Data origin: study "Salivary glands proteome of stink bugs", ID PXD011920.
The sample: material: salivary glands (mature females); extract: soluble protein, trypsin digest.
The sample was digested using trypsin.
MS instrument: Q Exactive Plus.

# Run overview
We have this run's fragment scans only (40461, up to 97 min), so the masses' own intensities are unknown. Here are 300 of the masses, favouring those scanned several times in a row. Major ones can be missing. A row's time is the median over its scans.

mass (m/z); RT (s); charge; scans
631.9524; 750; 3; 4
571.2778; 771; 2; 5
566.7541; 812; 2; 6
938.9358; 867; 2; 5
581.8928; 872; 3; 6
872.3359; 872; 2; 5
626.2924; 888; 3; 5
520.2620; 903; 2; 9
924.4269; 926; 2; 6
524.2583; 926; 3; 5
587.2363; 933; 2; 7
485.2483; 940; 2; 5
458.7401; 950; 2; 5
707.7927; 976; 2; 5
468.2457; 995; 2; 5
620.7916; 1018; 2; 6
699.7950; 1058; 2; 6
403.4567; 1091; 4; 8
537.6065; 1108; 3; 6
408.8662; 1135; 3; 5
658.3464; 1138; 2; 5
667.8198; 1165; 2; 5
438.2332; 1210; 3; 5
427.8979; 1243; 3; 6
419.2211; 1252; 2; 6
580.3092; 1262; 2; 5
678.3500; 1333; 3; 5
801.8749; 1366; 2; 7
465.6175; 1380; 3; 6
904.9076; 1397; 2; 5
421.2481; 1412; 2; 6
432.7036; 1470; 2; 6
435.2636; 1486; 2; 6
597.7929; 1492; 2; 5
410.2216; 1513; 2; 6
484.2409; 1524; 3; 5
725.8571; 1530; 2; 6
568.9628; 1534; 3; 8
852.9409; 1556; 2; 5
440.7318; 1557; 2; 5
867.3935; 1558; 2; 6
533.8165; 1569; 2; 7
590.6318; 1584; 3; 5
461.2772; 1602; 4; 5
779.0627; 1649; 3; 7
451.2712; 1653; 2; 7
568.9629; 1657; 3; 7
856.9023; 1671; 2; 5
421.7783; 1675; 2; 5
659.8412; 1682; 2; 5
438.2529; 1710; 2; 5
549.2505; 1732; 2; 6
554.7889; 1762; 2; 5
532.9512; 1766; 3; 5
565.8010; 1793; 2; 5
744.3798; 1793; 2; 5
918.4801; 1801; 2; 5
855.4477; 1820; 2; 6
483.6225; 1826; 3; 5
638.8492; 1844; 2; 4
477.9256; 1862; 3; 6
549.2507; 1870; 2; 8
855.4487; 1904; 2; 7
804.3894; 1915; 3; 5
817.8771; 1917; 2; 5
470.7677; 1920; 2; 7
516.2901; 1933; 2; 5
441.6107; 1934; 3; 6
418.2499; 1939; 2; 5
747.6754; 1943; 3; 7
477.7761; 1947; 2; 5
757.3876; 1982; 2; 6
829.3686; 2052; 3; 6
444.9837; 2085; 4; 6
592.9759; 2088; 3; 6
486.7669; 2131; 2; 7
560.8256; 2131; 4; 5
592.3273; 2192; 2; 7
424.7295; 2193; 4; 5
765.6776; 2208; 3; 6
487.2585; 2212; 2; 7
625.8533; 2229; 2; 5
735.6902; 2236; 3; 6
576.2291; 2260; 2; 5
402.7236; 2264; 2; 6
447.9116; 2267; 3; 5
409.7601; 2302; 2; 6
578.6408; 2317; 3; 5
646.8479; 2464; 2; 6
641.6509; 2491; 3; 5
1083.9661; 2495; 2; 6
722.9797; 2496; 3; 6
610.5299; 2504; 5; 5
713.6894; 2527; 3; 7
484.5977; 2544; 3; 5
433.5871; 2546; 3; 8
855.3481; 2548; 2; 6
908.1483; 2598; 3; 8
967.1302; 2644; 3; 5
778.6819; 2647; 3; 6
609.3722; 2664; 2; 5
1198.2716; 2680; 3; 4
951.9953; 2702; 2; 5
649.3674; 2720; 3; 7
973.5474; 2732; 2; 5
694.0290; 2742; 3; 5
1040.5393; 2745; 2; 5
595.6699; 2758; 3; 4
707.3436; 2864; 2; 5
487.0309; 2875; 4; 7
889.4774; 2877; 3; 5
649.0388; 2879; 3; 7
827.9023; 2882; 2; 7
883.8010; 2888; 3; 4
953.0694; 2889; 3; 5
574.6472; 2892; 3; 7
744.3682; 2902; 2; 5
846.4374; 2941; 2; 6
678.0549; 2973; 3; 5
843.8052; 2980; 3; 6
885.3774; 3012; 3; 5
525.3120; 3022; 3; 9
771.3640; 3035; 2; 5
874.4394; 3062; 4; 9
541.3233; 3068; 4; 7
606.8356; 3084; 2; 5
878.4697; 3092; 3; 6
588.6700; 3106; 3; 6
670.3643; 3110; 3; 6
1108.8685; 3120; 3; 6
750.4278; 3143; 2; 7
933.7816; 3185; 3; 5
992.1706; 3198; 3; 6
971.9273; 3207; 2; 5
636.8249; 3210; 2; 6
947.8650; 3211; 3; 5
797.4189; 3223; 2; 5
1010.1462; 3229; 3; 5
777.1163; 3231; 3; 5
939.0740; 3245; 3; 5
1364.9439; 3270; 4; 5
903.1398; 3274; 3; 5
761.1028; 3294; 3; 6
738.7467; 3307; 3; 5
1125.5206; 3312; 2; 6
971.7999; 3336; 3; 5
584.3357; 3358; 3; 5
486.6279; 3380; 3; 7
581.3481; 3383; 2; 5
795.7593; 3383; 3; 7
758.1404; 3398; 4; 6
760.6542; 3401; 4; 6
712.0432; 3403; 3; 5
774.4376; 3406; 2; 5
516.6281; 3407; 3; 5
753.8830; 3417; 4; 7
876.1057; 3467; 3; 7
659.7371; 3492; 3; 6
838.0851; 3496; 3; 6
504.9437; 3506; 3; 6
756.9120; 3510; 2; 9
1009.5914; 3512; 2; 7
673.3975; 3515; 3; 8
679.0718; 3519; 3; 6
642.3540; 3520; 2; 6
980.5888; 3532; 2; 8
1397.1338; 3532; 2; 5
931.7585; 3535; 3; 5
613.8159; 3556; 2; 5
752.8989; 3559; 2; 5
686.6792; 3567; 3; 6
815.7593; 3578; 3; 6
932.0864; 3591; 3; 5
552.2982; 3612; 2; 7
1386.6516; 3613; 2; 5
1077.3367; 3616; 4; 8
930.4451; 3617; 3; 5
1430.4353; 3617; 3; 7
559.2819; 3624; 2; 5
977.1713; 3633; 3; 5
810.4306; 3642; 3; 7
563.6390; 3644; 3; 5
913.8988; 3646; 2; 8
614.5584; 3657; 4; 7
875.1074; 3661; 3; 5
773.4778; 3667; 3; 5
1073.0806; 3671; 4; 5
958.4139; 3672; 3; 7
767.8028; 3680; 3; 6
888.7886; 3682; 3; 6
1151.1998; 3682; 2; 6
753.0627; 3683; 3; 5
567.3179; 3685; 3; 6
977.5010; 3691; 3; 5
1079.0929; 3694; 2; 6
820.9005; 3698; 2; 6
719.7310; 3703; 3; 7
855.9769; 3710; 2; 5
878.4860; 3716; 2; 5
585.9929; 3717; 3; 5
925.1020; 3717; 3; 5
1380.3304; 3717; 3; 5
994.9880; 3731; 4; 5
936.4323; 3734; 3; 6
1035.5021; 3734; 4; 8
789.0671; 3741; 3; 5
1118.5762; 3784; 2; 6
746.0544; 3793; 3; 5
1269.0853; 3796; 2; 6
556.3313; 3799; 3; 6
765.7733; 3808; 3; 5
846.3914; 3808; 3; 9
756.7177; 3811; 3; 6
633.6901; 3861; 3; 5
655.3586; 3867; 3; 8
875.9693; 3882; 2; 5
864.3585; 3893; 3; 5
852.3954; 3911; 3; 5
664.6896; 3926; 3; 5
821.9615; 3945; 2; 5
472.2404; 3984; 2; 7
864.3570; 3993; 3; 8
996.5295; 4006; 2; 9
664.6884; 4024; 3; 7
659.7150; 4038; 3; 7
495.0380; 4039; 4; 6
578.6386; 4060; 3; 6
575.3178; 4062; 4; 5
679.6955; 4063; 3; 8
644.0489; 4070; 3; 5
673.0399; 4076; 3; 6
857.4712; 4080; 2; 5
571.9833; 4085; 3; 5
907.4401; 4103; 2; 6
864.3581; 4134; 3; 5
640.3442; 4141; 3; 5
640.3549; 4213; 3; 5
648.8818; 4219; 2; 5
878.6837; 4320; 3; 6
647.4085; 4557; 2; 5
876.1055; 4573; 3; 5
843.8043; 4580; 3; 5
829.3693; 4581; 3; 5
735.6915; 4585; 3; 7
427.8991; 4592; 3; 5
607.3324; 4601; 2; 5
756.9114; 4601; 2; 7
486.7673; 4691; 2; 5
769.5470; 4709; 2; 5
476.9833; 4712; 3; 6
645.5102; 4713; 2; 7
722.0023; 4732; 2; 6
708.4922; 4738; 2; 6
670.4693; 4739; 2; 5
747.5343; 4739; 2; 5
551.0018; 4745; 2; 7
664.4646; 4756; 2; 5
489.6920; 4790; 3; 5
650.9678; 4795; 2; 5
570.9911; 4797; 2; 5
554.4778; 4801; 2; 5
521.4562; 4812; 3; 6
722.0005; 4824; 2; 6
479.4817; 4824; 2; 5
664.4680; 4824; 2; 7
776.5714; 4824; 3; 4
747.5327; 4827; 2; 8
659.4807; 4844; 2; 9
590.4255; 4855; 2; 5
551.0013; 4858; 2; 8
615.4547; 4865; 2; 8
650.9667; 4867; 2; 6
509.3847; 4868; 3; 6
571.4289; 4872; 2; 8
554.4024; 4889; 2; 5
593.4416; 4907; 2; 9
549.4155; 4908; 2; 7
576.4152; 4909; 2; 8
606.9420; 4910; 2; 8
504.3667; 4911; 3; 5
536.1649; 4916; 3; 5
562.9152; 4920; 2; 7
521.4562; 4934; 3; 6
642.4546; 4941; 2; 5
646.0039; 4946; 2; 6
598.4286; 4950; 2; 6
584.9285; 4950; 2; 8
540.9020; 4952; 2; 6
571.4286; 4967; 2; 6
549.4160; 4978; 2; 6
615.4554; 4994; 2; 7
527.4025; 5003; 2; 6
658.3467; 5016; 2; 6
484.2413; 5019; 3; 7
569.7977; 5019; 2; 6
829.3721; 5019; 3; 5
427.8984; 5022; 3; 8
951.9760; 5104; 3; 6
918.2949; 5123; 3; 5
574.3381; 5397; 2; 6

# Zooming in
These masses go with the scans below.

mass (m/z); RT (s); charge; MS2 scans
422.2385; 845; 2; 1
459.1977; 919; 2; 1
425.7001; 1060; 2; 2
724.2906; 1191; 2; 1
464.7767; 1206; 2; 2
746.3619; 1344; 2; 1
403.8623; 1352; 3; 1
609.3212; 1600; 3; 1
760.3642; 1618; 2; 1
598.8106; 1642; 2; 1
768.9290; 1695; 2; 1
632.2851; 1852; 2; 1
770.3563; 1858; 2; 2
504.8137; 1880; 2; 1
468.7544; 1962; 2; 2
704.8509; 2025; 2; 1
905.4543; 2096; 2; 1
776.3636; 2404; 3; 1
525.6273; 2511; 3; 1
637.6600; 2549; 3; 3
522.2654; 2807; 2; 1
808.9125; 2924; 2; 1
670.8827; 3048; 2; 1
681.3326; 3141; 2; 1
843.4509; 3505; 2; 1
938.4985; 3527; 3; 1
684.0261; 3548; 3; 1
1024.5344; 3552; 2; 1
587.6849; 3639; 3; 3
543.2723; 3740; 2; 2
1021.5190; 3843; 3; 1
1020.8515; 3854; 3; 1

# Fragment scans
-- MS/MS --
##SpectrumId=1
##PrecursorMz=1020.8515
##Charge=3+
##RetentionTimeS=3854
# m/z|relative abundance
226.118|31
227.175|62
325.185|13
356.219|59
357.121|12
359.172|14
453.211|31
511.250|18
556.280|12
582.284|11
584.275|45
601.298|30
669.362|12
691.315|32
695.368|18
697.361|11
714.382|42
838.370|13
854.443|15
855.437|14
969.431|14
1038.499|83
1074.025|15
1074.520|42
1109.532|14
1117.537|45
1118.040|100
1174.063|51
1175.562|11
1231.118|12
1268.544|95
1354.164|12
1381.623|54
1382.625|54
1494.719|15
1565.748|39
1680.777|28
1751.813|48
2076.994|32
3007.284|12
Fragment ions: 453.211 -> y3; 691.315 -> y5; 838.370 -> y6; 969.431 -> y7; 1268.544 -> y10; 1381.623 -> y11; 1494.719 -> y12; 1565.748 -> y13; 1680.777 -> y14; 1751.813 -> y15; 1038.499 -> y18++; 1074.025 -> y19++; 1117.537 -> y20++; 1174.063 -> y21++; 227.175 -> b2; 356.219 -> b3; 601.298 -> b5; 714.382 -> b6; 584.275 -> b5-NH3; 697.361 -> b6-NH3; 226.118 -> internal-PQ; 325.185 -> internal-PQV; 359.172 -> internal-MNL; 511.250 -> internal-PQVAD; 582.284 -> internal-PQVADA; 1118.040 -> y20++ 13C; 1382.625 -> y11 13C
Match: LLEMNLISAPQVADAILGNQMFTHYDR
Confidence in the match: high

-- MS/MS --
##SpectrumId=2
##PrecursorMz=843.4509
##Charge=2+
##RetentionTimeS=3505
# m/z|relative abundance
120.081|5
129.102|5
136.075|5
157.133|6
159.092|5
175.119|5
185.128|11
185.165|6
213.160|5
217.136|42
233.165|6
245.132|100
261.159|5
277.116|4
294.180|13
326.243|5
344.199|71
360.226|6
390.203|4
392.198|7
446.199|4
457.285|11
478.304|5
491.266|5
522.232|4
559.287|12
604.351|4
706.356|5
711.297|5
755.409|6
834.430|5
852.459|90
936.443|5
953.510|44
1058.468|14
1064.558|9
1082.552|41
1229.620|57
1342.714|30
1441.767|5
Fragment ions: 294.180 -> y2; 478.304 -> y4; 755.409 -> y7; 852.459 -> y8; 953.510 -> y9; 1082.552 -> y10; 1229.620 -> y11; 1342.714 -> y12; 1441.767 -> y13; 245.132 -> b2; 344.199 -> b3; 457.285 -> b4; 604.351 -> b5; 834.430 -> b7; 129.102 -> y1-H2O; 1064.558 -> y10-H2O; 217.136 -> a2; 157.133 -> internal-AI-CO; 185.128 -> internal-AI; 185.165 -> internal-LV-CO; 213.160 -> internal-LV; 233.165 -> internal-LF-CO; 261.159 -> internal-LF; 277.116 -> internal-FE; 326.243 -> internal-LVL; 360.226 -> internal-VLF; 390.203 -> internal-LFE; 559.287 -> internal-PGGYAI; 120.081 -> immonium F; 136.075 -> immonium Y
Match: MLVLFETPGGYAIFK
Confidence in the match: high

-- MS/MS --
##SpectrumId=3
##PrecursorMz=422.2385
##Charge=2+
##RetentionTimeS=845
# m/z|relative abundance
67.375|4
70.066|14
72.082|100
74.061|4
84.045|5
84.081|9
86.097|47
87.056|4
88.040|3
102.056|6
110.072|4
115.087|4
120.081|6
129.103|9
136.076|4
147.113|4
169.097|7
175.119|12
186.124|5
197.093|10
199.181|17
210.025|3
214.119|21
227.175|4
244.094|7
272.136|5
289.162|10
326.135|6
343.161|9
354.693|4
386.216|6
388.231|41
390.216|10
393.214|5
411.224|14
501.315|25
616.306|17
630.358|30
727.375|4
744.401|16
Fragment ions: 175.119 -> y1; 289.162 -> y2; 388.231 -> y3; 501.315 -> y4; 630.358 -> y5; 744.401 -> y6; 214.119 -> b2; 343.161 -> b3; 272.136 -> y2-NH3; 727.375 -> y6-NH3; 197.093 -> b2-NH3; 326.135 -> b3-NH3; 186.124 -> a2; 244.094 -> internal-NE; 72.082 -> immonium V; 84.045 -> immonium E-H2O; 86.097 -> immonium L/I; 87.056 -> immonium N; 102.056 -> immonium E
Match: VNEIVNR
Confidence in the match: high

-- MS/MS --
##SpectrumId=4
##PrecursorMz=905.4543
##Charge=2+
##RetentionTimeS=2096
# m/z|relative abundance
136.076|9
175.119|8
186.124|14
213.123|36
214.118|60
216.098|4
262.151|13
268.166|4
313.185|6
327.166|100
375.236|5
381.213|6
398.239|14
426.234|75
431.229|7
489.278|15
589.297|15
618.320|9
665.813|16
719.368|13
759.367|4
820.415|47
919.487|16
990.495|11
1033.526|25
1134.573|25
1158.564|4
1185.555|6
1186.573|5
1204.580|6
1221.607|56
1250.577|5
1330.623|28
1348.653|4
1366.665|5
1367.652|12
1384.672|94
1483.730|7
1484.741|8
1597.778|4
Fragment ions: 175.119 -> y1; 262.151 -> y2; 375.236 -> y3; 489.278 -> y4; 618.320 -> y5; 719.368 -> y6; 820.415 -> y7; 919.487 -> y8; 1033.526 -> y9; 1134.573 -> y10; 1221.607 -> y11; 1384.672 -> y12; 1483.730 -> y13; 1597.778 -> y14; 213.123 -> b2; 327.166 -> b3; 426.234 -> b4; 589.297 -> b5; 990.495 -> b9; 1204.580 -> y11-NH3; 1366.665 -> y12-H2O; 1367.652 -> y12-NH3; 759.367 -> b7-H2O; 398.239 -> a4; 186.124 -> internal-VN-CO; 214.118 -> internal-VN; 216.098 -> internal-TN; 313.185 -> internal-VNV; 136.076 -> immonium Y; 1484.741 -> y13 13C
Match: [Acetyl]-AVNVYSTNVTTENLSR
Confidence in the match: high

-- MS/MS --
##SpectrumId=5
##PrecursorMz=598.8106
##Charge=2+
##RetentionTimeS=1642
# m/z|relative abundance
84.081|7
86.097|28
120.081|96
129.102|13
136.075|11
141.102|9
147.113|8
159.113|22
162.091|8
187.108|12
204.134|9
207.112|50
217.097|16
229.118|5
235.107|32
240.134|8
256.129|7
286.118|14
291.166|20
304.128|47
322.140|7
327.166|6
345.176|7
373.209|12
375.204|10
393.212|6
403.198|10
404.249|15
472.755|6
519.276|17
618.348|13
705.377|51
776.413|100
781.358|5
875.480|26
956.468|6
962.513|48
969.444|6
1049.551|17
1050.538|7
Fragment ions: 147.113 -> y1; 204.134 -> y2; 291.166 -> y3; 404.249 -> y4; 519.276 -> y5; 618.348 -> y6; 705.377 -> y7; 776.413 -> y8; 875.480 -> y9; 962.513 -> y10; 1049.551 -> y11; 235.107 -> b2; 322.140 -> b3; 129.102 -> y1-H2O; 187.108 -> y2-NH3; 472.755 -> y10-H2O++; 217.097 -> b2-H2O; 304.128 -> b3-H2O; 403.198 -> b4-H2O; 207.112 -> a2; 229.118 -> internal-DL; 345.176 -> internal-SSVA; 84.081 -> immonium K-NH3; 86.097 -> immonium L/I; 120.081 -> immonium F
Match: FSSVASVDLSGK
Confidence in the match: high

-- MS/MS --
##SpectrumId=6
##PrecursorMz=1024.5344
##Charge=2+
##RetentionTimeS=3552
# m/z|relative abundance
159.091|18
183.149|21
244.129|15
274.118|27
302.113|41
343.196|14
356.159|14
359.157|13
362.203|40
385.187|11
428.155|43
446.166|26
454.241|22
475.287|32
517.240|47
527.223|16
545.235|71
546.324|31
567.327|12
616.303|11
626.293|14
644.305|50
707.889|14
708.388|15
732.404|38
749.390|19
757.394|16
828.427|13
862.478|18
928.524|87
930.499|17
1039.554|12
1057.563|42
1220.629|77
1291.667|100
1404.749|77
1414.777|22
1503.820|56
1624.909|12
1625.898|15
Fragment ions: 362.203 -> y4; 475.287 -> y5; 546.324 -> y6; 732.404 -> y7; 928.524 -> y9; 1057.563 -> y10; 1220.629 -> y11; 1291.667 -> y12; 1404.749 -> y13; 1503.820 -> y14; 302.113 -> b2; 446.166 -> b4; 545.235 -> b5; 644.305 -> b6; 757.394 -> b7; 828.427 -> b8; 1039.554 -> y10-H2O; 428.155 -> b4-H2O; 527.223 -> b5-H2O; 626.293 -> b6-H2O; 274.118 -> a2; 517.240 -> a5; 244.129 -> internal-SGV; 343.196 -> internal-SGVV; 454.241 -> internal-PVWA; 567.327 -> internal-PVWAI; 159.091 -> immonium W
Match: DWSGVVIAYEPVWAIGTGK
Confidence in the match: fairly high

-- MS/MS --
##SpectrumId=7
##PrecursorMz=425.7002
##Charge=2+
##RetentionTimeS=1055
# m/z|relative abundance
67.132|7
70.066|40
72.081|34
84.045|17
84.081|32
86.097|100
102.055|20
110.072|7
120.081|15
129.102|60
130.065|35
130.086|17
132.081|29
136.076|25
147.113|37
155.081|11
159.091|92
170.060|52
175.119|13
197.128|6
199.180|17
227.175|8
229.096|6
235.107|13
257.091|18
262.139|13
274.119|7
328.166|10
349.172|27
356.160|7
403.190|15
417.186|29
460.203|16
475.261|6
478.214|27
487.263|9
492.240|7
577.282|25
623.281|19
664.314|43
Fragment ions: 147.113 -> y1; 262.139 -> y2; 349.172 -> y3; 478.214 -> y4; 577.282 -> y5; 664.314 -> y6; 274.119 -> b2; 129.102 -> y1-H2O; 130.086 -> y1-NH3; 460.203 -> y4-H2O; 417.186 -> p-NH3++; 72.081 -> immonium V; 84.045 -> immonium E-H2O; 84.081 -> immonium K-NH3; 102.055 -> immonium E; 159.091 -> immonium W
Match: WSVESDK
Confidence in the match: high

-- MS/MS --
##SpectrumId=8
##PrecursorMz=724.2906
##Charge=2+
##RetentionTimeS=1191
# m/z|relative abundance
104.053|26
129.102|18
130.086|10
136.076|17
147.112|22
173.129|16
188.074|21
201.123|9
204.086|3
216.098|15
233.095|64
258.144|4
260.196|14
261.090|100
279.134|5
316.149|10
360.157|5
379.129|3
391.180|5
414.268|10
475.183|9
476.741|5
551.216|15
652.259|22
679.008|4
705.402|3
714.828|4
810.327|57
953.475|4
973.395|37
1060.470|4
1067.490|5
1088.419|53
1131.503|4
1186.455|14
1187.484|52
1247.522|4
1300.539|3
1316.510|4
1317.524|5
Fragment ions: 147.112 -> y1; 391.180 -> y3; 551.216 -> y4; 652.259 -> y5; 810.327 -> y7; 973.395 -> y8; 1088.419 -> y9; 1187.484 -> y10; 261.090 -> b2; 360.157 -> b3; 475.183 -> b4; 129.102 -> y1-H2O; 130.086 -> y1-NH3; 258.144 -> y2-H2O; 233.095 -> a2; 104.053 -> immonium M; 136.076 -> immonium Y
Match: MEVDYSATC[Carbamidomethyl]DEK
Confidence in the match: high

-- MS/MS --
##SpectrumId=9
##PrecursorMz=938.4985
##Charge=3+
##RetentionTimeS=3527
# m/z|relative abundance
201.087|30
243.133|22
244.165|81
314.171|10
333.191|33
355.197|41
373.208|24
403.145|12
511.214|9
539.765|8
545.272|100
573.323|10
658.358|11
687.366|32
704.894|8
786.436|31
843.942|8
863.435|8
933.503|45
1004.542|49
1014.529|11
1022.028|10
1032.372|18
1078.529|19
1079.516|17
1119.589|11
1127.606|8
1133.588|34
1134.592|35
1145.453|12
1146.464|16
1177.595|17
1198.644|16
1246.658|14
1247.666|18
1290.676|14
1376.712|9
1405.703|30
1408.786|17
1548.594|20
Fragment ions: 333.191 -> y2; 545.272 -> y4; 658.358 -> y5; 1014.529 -> y8; 1127.606 -> y9; 1198.644 -> y10; 1408.786 -> y12; 704.894 -> y12++; 863.435 -> b9; 1078.529 -> b12; 539.765 -> b12++; 1177.595 -> b13; 1290.676 -> b14; 1405.703 -> b15; 843.942 -> b18++; 1022.028 -> b21++
Match: ASQPGAHTLSGAVIDPIALNELIPDWK
Confidence in the match: fairly high

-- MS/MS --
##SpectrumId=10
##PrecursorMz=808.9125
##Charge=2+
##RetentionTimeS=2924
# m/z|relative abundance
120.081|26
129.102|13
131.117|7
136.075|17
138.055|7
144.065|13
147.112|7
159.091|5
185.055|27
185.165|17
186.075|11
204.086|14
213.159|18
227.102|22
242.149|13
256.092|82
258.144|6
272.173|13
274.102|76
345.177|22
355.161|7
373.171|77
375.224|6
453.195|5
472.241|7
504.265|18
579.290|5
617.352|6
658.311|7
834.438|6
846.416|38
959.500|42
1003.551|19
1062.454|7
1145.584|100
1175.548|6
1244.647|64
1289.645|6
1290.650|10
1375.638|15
Fragment ions: 147.112 -> y1; 375.224 -> y3; 504.265 -> y4; 617.352 -> y5; 846.416 -> y7; 959.500 -> y8; 1145.584 -> y9; 1244.647 -> y10; 274.102 -> b3; 373.171 -> b4; 472.241 -> b5; 658.311 -> b6; 129.102 -> y1-H2O; 185.055 -> b2-H2O; 256.092 -> b3-H2O; 355.161 -> b4-H2O; 345.177 -> a4; 258.144 -> internal-SAV; 159.091 -> immonium W
Match: DSAVVWINDIELDK
Confidence in the match: high

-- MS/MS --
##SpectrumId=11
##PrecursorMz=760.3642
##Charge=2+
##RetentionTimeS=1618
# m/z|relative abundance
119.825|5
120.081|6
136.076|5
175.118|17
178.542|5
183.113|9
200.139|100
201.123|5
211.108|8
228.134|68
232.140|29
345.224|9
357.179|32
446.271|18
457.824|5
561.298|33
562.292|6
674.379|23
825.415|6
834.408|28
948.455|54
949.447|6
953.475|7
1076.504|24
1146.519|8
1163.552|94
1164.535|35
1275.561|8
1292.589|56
Fragment ions: 175.118 -> y1; 232.140 -> y2; 345.224 -> y3; 446.271 -> y4; 561.298 -> y5; 674.379 -> y6; 834.408 -> y7; 948.455 -> y8; 1076.504 -> y9; 1163.552 -> y10; 1292.589 -> y11; 228.134 -> b2; 357.179 -> b3; 1146.519 -> y10-NH3; 1275.561 -> y11-NH3; 211.108 -> b2-NH3; 200.139 -> a2
Match: NLESQNC[Carbamidomethyl]LDTLGR
Confidence in the match: high

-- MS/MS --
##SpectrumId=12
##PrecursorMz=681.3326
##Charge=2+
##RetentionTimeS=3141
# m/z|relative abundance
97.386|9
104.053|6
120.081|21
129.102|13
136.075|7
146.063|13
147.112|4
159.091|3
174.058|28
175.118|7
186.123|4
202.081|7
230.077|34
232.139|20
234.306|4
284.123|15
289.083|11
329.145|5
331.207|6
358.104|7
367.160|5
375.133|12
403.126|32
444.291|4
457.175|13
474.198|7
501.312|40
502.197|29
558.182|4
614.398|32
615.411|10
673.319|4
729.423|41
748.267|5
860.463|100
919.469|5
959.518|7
Fragment ions: 175.118 -> y1; 232.139 -> y2; 331.207 -> y3; 444.291 -> y4; 501.312 -> y5; 614.398 -> y6; 729.423 -> y7; 860.463 -> y8; 174.058 -> b1; 289.083 -> b2; 403.126 -> b3; 502.197 -> b4; 748.267 -> b6; 146.063 -> a1; 375.133 -> a3; 474.198 -> a4; 202.081 -> internal-DN-CO; 230.077 -> internal-DN; 329.145 -> internal-DNV; 104.053 -> immonium M
Match: [Acetyl]-MDNVMDIGLVGR
Confidence in the match: high

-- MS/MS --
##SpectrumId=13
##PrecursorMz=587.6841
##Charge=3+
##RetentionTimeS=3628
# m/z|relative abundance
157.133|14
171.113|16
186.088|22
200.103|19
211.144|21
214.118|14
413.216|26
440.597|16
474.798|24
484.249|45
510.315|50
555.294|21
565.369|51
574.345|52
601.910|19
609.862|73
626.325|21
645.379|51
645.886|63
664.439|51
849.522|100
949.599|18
Fragment ions: none made
Match: unassigned

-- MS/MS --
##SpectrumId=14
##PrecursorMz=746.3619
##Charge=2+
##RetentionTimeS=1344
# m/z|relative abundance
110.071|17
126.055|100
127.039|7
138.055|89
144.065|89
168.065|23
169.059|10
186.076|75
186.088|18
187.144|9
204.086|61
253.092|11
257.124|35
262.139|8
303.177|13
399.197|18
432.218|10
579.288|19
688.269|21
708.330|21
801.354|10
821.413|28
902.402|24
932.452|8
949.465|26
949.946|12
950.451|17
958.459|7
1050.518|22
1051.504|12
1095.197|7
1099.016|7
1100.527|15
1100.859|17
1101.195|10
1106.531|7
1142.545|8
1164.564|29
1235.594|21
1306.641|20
Fragment ions: 303.177 -> y2; 432.218 -> y3; 579.288 -> y4; 708.330 -> y5; 821.413 -> y6; 949.465 -> y7; 1050.518 -> y8; 1164.564 -> y9; 1235.594 -> y10; 1306.641 -> y11; 186.088 -> b2; 257.124 -> b3; 932.452 -> y7-NH3; 169.059 -> b2-NH3
Match: GQAANTQLEFEQR
Confidence in the match: high

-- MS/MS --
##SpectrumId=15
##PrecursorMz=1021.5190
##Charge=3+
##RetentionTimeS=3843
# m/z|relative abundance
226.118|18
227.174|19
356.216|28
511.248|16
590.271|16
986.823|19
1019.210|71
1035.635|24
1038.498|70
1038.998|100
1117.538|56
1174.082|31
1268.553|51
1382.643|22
Fragment ions: 590.271 -> y4; 1268.553 -> y10; 1038.498 -> y18++; 1117.538 -> y20++; 1174.082 -> y21++; 227.174 -> b2; 356.216 -> b3; 226.118 -> internal-PQ; 1038.998 -> y18++ 13C
Match: LLEMNLISAPQVADAILGNQMFTHYDR at M+2
Confidence in the match: fairly high

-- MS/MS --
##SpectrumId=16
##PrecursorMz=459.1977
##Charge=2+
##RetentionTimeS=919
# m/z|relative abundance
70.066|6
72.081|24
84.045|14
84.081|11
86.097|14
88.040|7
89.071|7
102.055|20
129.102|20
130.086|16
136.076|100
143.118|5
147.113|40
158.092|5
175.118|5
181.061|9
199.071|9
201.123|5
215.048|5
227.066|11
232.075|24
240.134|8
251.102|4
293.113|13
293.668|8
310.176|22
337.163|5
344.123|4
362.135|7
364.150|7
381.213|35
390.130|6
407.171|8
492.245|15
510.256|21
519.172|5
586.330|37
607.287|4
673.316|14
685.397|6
Fragment ions: 147.113 -> y1; 310.176 -> y2; 381.213 -> y3; 510.256 -> y4; 673.316 -> y5; 337.163 -> y5++; 129.102 -> y1-H2O; 130.086 -> y1-NH3; 492.245 -> y4-H2O; 227.066 -> b2-H2O; 390.130 -> b3-H2O; 519.172 -> b4-H2O; 102.055 -> a1; 293.113 -> internal-YE; 364.150 -> internal-YEA; 84.045 -> immonium E-H2O; 84.081 -> immonium K-NH3; 88.040 -> immonium D; 136.076 -> immonium Y
Match: EDYEAYK
Confidence in the match: high

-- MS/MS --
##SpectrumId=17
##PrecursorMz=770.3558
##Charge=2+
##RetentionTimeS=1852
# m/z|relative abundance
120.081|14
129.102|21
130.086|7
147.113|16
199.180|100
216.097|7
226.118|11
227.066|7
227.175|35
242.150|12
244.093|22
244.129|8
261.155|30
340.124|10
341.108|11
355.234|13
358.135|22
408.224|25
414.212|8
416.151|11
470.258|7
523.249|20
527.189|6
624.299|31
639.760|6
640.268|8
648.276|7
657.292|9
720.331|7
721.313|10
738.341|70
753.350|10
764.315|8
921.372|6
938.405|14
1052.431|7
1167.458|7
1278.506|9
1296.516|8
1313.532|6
Fragment ions: none made
Match: unassigned

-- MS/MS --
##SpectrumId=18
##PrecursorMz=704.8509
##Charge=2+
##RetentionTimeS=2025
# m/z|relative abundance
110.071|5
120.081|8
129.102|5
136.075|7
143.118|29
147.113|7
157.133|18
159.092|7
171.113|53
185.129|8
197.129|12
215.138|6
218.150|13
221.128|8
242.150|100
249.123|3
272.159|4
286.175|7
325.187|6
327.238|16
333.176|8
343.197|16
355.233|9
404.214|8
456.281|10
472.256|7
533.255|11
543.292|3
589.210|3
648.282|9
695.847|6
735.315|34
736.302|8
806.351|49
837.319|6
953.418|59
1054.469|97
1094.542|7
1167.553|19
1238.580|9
Fragment ions: 147.113 -> y1; 218.150 -> y2; 333.176 -> y3; 404.214 -> y4; 533.255 -> y5; 648.282 -> y6; 735.315 -> y7; 806.351 -> y8; 953.418 -> y9; 1054.469 -> y10; 1167.553 -> y11; 1238.580 -> y12; 171.113 -> b2; 242.150 -> b3; 355.233 -> b4; 456.281 -> b5; 129.102 -> y1-H2O; 143.118 -> a2; 327.238 -> a4; 695.847 -> p-H2O++; 157.133 -> internal-LA-CO; 185.129 -> internal-LA; 197.129 -> internal-IT-H2O; 215.138 -> internal-IT; 221.128 -> internal-TF-CO; 249.123 -> internal-TF; 286.175 -> internal-AIT; 120.081 -> immonium F
Match: GLAITFASDEADAK
Confidence in the match: high

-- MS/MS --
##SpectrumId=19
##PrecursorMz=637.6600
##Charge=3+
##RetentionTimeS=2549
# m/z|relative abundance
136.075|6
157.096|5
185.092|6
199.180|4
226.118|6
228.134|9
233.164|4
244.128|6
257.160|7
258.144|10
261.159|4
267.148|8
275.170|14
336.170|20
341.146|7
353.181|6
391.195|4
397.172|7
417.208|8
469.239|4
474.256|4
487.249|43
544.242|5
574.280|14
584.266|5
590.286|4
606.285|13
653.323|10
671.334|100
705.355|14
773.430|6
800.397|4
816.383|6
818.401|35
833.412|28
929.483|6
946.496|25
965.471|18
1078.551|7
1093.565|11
Fragment ions: 275.170 -> y2; 487.249 -> y4; 574.280 -> y5; 671.334 -> y6; 336.170 -> y6++; 818.401 -> y7; 965.471 -> y8; 1078.551 -> y9; 244.128 -> b2; 391.195 -> b3; 606.285 -> b5; 705.355 -> b6; 353.181 -> b6++; 833.412 -> b7; 417.208 -> b7++; 946.496 -> b8; 1093.565 -> b9; 257.160 -> y2-H2O; 258.144 -> y2-NH3; 469.239 -> y4-H2O; 653.323 -> y6-H2O; 800.397 -> y7-H2O; 226.118 -> b2-H2O; 816.383 -> b7-NH3; 157.096 -> internal-PS-CO; 185.092 -> internal-PS; 228.134 -> internal-QV; 233.164 -> internal-IF-CO; 261.159 -> internal-IF; 341.146 -> internal-PDQ; 397.172 -> internal-PSPD
Match: DKFSQVQIFFPSPDQK
Confidence in the match: high

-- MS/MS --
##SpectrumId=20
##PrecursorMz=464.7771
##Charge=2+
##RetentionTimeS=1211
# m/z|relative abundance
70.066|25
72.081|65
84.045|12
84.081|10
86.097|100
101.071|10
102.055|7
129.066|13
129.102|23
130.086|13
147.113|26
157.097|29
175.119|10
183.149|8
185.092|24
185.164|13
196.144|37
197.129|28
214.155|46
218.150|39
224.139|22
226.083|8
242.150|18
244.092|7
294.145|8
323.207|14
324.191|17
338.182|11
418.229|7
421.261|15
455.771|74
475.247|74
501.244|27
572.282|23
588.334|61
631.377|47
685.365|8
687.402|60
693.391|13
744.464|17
Fragment ions: 147.113 -> y1; 218.150 -> y2; 418.229 -> y4; 475.247 -> y5; 588.334 -> y6; 687.402 -> y7; 242.150 -> b2; 129.102 -> y1-H2O; 130.086 -> y1-NH3; 224.139 -> b2-H2O; 323.207 -> b3-H2O; 324.191 -> b3-NH3; 693.391 -> b7-H2O; 101.071 -> a1; 214.155 -> a2; 455.771 -> p-H2O++; 129.066 -> internal-GA; 72.081 -> immonium V; 84.045 -> immonium E-H2O; 84.081 -> immonium K-NH3; 86.097 -> immonium L/I; 102.055 -> immonium E
Match: QIVLGAEAK
Confidence in the match: high

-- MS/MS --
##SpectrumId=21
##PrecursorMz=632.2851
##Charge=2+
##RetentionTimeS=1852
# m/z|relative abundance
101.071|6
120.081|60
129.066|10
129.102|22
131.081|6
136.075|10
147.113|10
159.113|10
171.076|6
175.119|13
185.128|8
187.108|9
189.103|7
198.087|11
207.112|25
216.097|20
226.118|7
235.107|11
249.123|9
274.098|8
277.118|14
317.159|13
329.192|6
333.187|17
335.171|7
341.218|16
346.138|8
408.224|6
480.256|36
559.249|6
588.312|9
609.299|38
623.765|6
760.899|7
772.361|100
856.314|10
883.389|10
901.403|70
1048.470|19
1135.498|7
Fragment ions: 175.119 -> y1; 333.187 -> y3; 480.256 -> y4; 609.299 -> y5; 772.361 -> y6; 901.403 -> y7; 1048.470 -> y8; 1135.498 -> y9; 129.066 -> b2; 216.097 -> b3; 883.389 -> y7-H2O; 559.249 -> y9-H2O++; 198.087 -> b3-H2O; 101.071 -> a2; 623.765 -> p-NH3++; 207.112 -> internal-SF-CO; 235.107 -> internal-SF; 249.123 -> internal-FE-CO; 277.118 -> internal-FE; 120.081 -> immonium F; 136.075 -> immonium Y
Match: AGSFEYEFGTR
Confidence in the match: high

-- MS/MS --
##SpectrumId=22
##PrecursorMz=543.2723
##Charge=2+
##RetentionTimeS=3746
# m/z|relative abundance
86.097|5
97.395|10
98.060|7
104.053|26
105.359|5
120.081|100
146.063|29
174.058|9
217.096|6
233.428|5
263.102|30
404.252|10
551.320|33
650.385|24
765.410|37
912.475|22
Fragment ions: 404.252 -> y4; 551.320 -> y5; 650.385 -> y6; 765.410 -> y7; 912.475 -> y8; 174.058 -> b1; 146.063 -> a1; 263.102 -> internal-FD; 86.097 -> immonium L/I; 104.053 -> immonium M; 120.081 -> immonium F
Match: [Acetyl]-MFDVFGSLK
Confidence in the match: high

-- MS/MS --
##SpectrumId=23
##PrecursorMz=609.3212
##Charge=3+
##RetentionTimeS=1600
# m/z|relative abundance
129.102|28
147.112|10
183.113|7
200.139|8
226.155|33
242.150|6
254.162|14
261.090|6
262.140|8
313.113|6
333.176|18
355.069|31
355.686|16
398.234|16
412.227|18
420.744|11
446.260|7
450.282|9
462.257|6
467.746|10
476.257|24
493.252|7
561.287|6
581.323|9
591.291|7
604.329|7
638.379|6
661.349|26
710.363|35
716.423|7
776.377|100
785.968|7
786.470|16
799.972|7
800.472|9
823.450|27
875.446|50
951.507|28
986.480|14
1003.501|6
Fragment ions: 147.112 -> y1; 262.140 -> y2; 333.176 -> y3; 446.260 -> y4; 604.329 -> y6; 661.349 -> y7; 776.377 -> y8; 875.446 -> y9; 1003.501 -> y10; 200.139 -> b2; 450.282 -> b4; 581.323 -> b5; 710.363 -> b6; 355.686 -> b6++; 823.450 -> b7; 412.227 -> b7++; 951.507 -> b8; 476.257 -> b8++; 129.102 -> y1-H2O; 986.480 -> y10-NH3; 493.252 -> y10-H2O++; 183.113 -> b2-NH3; 467.746 -> b8-NH3++; 242.150 -> internal-IQ; 261.090 -> internal-ME
Match: KAHIMEIQVN[Deamidated]GGTIADK
Confidence in the match: high

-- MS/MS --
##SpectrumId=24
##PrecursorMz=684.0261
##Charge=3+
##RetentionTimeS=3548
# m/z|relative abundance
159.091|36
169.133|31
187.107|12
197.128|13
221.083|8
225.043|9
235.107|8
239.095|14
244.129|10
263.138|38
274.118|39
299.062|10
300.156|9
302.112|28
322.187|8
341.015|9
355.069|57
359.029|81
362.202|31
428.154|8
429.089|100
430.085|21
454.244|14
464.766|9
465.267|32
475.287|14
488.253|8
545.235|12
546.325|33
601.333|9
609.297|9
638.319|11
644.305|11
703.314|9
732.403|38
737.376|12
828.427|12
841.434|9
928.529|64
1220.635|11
Fragment ions: 362.202 -> y4; 475.287 -> y5; 546.325 -> y6; 732.403 -> y7; 928.529 -> y9; 464.766 -> y9++; 1220.635 -> y11; 302.112 -> b2; 545.235 -> b5; 644.305 -> b6; 828.427 -> b8; 187.107 -> y2-NH3; 428.154 -> b4-H2O; 274.118 -> a2; 244.129 -> internal-SGV; 454.244 -> internal-PVWA; 159.091 -> immonium W; 465.267 -> y9++ 13C
Match: DWSGVVIAYEPVWAIGTGK at M+2
Confidence in the match: high

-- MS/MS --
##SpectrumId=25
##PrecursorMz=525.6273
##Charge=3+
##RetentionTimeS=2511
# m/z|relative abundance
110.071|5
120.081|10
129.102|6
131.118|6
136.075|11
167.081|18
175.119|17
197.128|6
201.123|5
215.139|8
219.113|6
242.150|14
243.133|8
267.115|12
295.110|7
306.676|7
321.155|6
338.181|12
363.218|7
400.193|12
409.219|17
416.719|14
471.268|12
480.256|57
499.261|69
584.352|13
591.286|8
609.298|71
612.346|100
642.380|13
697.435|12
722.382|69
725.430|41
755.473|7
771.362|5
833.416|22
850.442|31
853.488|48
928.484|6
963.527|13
Fragment ions: 175.119 -> y1; 338.181 -> y2; 409.219 -> y3; 480.256 -> y4; 609.298 -> y5; 722.382 -> y6; 850.442 -> y7; 963.527 -> y8; 400.193 -> b3; 499.261 -> b4; 612.346 -> b5; 306.676 -> b5++; 725.430 -> b6; 363.218 -> b6++; 853.488 -> b7; 321.155 -> y2-NH3; 591.286 -> y5-H2O; 833.416 -> y7-NH3; 416.719 -> y7-H2O++; 471.268 -> a4; 584.352 -> a5; 697.435 -> a6; 215.139 -> internal-LE-CO; 242.150 -> internal-LQ; 243.133 -> internal-LE; 136.075 -> immonium Y
Match: RENVLLQLEAAYR
Confidence in the match: high

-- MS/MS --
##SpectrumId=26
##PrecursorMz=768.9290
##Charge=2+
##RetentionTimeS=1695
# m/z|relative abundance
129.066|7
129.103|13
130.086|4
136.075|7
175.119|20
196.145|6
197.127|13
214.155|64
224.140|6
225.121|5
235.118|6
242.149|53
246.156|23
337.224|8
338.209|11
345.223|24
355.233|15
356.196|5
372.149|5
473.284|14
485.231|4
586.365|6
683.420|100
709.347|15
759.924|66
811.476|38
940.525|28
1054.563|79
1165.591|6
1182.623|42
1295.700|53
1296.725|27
Fragment ions: 175.119 -> y1; 246.156 -> y2; 345.223 -> y3; 473.284 -> y4; 586.365 -> y5; 683.420 -> y6; 811.476 -> y7; 940.525 -> y8; 1054.563 -> y9; 1182.623 -> y10; 1295.700 -> y11; 242.149 -> b2; 355.233 -> b3; 1165.591 -> y10-NH3; 224.140 -> b2-H2O; 225.121 -> b2-NH3; 337.224 -> b3-H2O; 338.209 -> b3-NH3; 709.347 -> b6-NH3; 214.155 -> a2; 759.924 -> p-H2O++; 372.149 -> internal-QNE; 485.231 -> internal-LQNE
Match: QILQNEQPLQVAR
Confidence in the match: high

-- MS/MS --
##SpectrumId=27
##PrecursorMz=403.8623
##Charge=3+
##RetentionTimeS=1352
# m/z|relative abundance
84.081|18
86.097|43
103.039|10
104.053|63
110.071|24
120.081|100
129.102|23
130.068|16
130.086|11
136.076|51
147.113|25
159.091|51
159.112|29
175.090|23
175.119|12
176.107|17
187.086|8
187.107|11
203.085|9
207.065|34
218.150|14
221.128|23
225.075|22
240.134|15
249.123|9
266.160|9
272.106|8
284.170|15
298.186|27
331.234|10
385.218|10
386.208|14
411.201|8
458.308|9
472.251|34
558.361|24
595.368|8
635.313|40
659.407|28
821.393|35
Fragment ions: 147.113 -> y1; 284.170 -> y2; 385.218 -> y3; 472.251 -> y4; 635.313 -> y5; 821.393 -> y6; 411.201 -> y6++; 203.085 -> b2; 129.102 -> y1-H2O; 130.086 -> y1-NH3; 266.160 -> y2-H2O; 272.106 -> b3-H2O; 175.090 -> a2; 159.112 -> internal-SV-CO; 187.107 -> internal-SV; 84.081 -> immonium K-NH3; 104.053 -> immonium M; 110.071 -> immonium H; 136.076 -> immonium Y; 159.091 -> immonium W
Match: MASVWYSTHK
Confidence in the match: high

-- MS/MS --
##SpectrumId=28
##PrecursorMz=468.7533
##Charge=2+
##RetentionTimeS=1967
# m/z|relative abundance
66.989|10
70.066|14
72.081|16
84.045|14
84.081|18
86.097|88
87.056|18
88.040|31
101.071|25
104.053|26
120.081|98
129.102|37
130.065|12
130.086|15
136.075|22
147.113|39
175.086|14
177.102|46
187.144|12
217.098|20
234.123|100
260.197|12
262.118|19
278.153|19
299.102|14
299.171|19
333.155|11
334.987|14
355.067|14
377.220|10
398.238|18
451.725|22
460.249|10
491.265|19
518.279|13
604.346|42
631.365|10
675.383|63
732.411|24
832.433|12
Fragment ions: 147.113 -> y1; 278.153 -> y2; 377.220 -> y3; 491.265 -> y4; 604.346 -> y5; 675.383 -> y6; 262.118 -> b2; 333.155 -> b3; 129.102 -> y1-H2O; 130.086 -> y1-NH3; 87.056 -> a1; 234.123 -> a2; 299.171 -> internal-ALN; 398.238 -> internal-ALNV; 72.081 -> immonium V; 84.081 -> immonium K-NH3; 86.097 -> immonium L/I; 104.053 -> immonium M; 120.081 -> immonium F
Match: NFALNVMK
Confidence in the match: fairly high

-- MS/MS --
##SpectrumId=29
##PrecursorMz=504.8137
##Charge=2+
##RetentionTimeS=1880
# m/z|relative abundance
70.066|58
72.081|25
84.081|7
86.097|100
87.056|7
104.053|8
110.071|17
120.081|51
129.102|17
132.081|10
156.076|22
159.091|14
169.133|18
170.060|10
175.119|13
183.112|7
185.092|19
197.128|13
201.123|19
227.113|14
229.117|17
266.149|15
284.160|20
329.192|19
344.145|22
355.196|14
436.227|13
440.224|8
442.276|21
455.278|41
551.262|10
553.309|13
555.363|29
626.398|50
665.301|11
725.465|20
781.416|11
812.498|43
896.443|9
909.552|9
Fragment ions: 175.119 -> y1; 329.192 -> y3; 442.276 -> y4; 555.363 -> y5; 626.398 -> y6; 725.465 -> y7; 812.498 -> y8; 909.552 -> y9; 455.278 -> y9++; 197.128 -> b2; 284.160 -> b3; 266.149 -> b3-H2O; 169.133 -> a2; 185.092 -> internal-PS; 355.196 -> internal-PSVA; 70.066 -> immonium P; 72.081 -> immonium V; 86.097 -> immonium L/I
Match: VPSVAILPGR
Confidence in the match: high
Likely interfering peptide: IDDILNVAH, charge 2, m/z 505.27; its peaks: 156.076 -> y1; 227.113 -> y2; 229.117 -> b2; 344.145 -> b3; 440.224 -> y4; 553.309 -> y5; 781.416 -> y7; 896.443 -> y8

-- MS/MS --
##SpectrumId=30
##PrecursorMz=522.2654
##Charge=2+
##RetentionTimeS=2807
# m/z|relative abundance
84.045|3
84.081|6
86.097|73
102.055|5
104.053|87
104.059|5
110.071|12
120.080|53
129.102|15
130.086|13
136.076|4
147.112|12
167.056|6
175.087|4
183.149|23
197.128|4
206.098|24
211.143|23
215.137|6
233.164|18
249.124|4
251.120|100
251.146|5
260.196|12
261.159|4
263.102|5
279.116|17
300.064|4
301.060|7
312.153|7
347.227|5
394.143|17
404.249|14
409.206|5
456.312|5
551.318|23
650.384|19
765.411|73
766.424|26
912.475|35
Compared with scan 22, the neutral mass is about 42.01 Da lighter. Shared peaks include scan 22's y4, y5, y6, y7 and y8.
Fragment ions: 147.112 -> y1; 260.196 -> y2; 347.227 -> y3; 404.249 -> y4; 551.318 -> y5; 650.384 -> y6; 765.411 -> y7; 912.475 -> y8; 279.116 -> b2; 394.143 -> b3; 129.102 -> y1-H2O; 130.086 -> y1-NH3; 251.120 -> a2; 263.102 -> internal-FD; 84.081 -> immonium K-NH3; 86.097 -> immonium L/I; 104.053 -> immonium M; 120.080 -> immonium F
Match: MFDVFGSLK
Confidence in the match: high

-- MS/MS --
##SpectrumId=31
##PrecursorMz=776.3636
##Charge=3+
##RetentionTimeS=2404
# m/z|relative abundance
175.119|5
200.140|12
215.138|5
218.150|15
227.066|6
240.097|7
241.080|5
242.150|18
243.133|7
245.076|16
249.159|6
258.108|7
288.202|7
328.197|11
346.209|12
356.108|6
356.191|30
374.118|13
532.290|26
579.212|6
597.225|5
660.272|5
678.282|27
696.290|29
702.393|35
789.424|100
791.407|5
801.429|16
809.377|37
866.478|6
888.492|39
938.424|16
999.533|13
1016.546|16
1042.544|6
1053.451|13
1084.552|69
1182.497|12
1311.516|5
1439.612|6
Fragment ions: 218.150 -> y2; 346.209 -> y3; 532.290 -> y4; 702.393 -> y6; 789.424 -> y7; 888.492 -> y8; 1016.546 -> y9; 597.225 -> b5; 696.290 -> b6; 809.377 -> b7; 938.424 -> b8; 1053.451 -> b9; 1182.497 -> b10; 1311.516 -> b11; 1439.612 -> b12; 200.140 -> y2-H2O; 328.197 -> y3-H2O; 999.533 -> y9-NH3; 579.212 -> b5-H2O; 678.282 -> b6-H2O; 215.138 -> internal-IE-CO; 227.066 -> internal-ED-H2O; 240.097 -> internal-EQ-H2O; 243.133 -> internal-IE; 245.076 -> internal-ED; 258.108 -> internal-EQ; 356.108 -> internal-EDE-H2O; 374.118 -> internal-EDE
Match: EHENSVIEDEEQVSGLWQAK
Confidence in the match: high

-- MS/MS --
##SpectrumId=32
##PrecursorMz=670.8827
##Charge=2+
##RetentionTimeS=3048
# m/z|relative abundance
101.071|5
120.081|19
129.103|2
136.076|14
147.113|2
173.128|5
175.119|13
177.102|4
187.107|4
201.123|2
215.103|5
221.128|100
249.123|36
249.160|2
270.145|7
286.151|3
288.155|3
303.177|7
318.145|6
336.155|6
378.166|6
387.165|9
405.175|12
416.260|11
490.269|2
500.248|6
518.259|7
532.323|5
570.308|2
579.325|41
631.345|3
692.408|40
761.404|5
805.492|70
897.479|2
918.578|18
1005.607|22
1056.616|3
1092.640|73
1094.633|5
Fragment ions: 175.119 -> y1; 303.177 -> y2; 416.260 -> y3; 579.325 -> y4; 692.408 -> y5; 805.492 -> y6; 918.578 -> y7; 1005.607 -> y8; 1092.640 -> y9; 249.123 -> b2; 336.155 -> b3; 286.151 -> y2-NH3; 318.145 -> b3-H2O; 405.175 -> b4-H2O; 518.259 -> b5-H2O; 631.345 -> b6-H2O; 221.128 -> a2; 173.128 -> internal-SI-CO; 201.123 -> internal-SI; 270.145 -> internal-SSI-H2O; 288.155 -> internal-SSI; 101.071 -> immonium Q; 120.081 -> immonium F; 136.076 -> immonium Y
Match: TFSSILLYIQR
Confidence in the match: high

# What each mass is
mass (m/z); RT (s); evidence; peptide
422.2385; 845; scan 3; VNEIVNR
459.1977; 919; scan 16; EDYEAYK
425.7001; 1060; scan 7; WSVESDK
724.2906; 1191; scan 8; MEVDYSATC[Carbamidomethyl]DEK
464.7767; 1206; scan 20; QIVLGAEAK
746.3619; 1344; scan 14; GQAANTQLEFEQR
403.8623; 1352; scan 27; MASVWYSTHK
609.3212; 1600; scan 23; KAHIMEIQVN[Deamidated]GGTIADK
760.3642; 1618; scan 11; NLESQNC[Carbamidomethyl]LDTLGR
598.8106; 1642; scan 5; FSSVASVDLSGK
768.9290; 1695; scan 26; QILQNEQPLQVAR
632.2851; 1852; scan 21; AGSFEYEFGTR
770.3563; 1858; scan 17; unassigned
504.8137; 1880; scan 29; VPSVAILPGR
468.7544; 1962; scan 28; NFALNVMK
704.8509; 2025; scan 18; GLAITFASDEADAK
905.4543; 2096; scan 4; [Acetyl]-AVNVYSTNVTTENLSR
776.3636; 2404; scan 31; EHENSVIEDEEQVSGLWQAK
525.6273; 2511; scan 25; RENVLLQLEAAYR
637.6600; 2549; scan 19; DKFSQVQIFFPSPDQK
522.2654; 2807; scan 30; MFDVFGSLK
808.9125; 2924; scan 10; DSAVVWINDIELDK
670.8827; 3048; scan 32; TFSSILLYIQR
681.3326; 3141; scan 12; [Acetyl]-MDNVMDIGLVGR
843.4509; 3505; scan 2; MLVLFETPGGYAIFK
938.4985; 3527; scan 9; ASQPGAHTLSGAVIDPIALNELIPDWK
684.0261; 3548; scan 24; DWSGVVIAYEPVWAIGTGK at M+2
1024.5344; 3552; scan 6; DWSGVVIAYEPVWAIGTGK
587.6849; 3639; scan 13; unassigned
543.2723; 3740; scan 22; [Acetyl]-MFDVFGSLK
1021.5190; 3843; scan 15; LLEMNLISAPQVADAILGNQMFTHYDR at M+2
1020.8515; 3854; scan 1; LLEMNLISAPQVADAILGNQMFTHYDR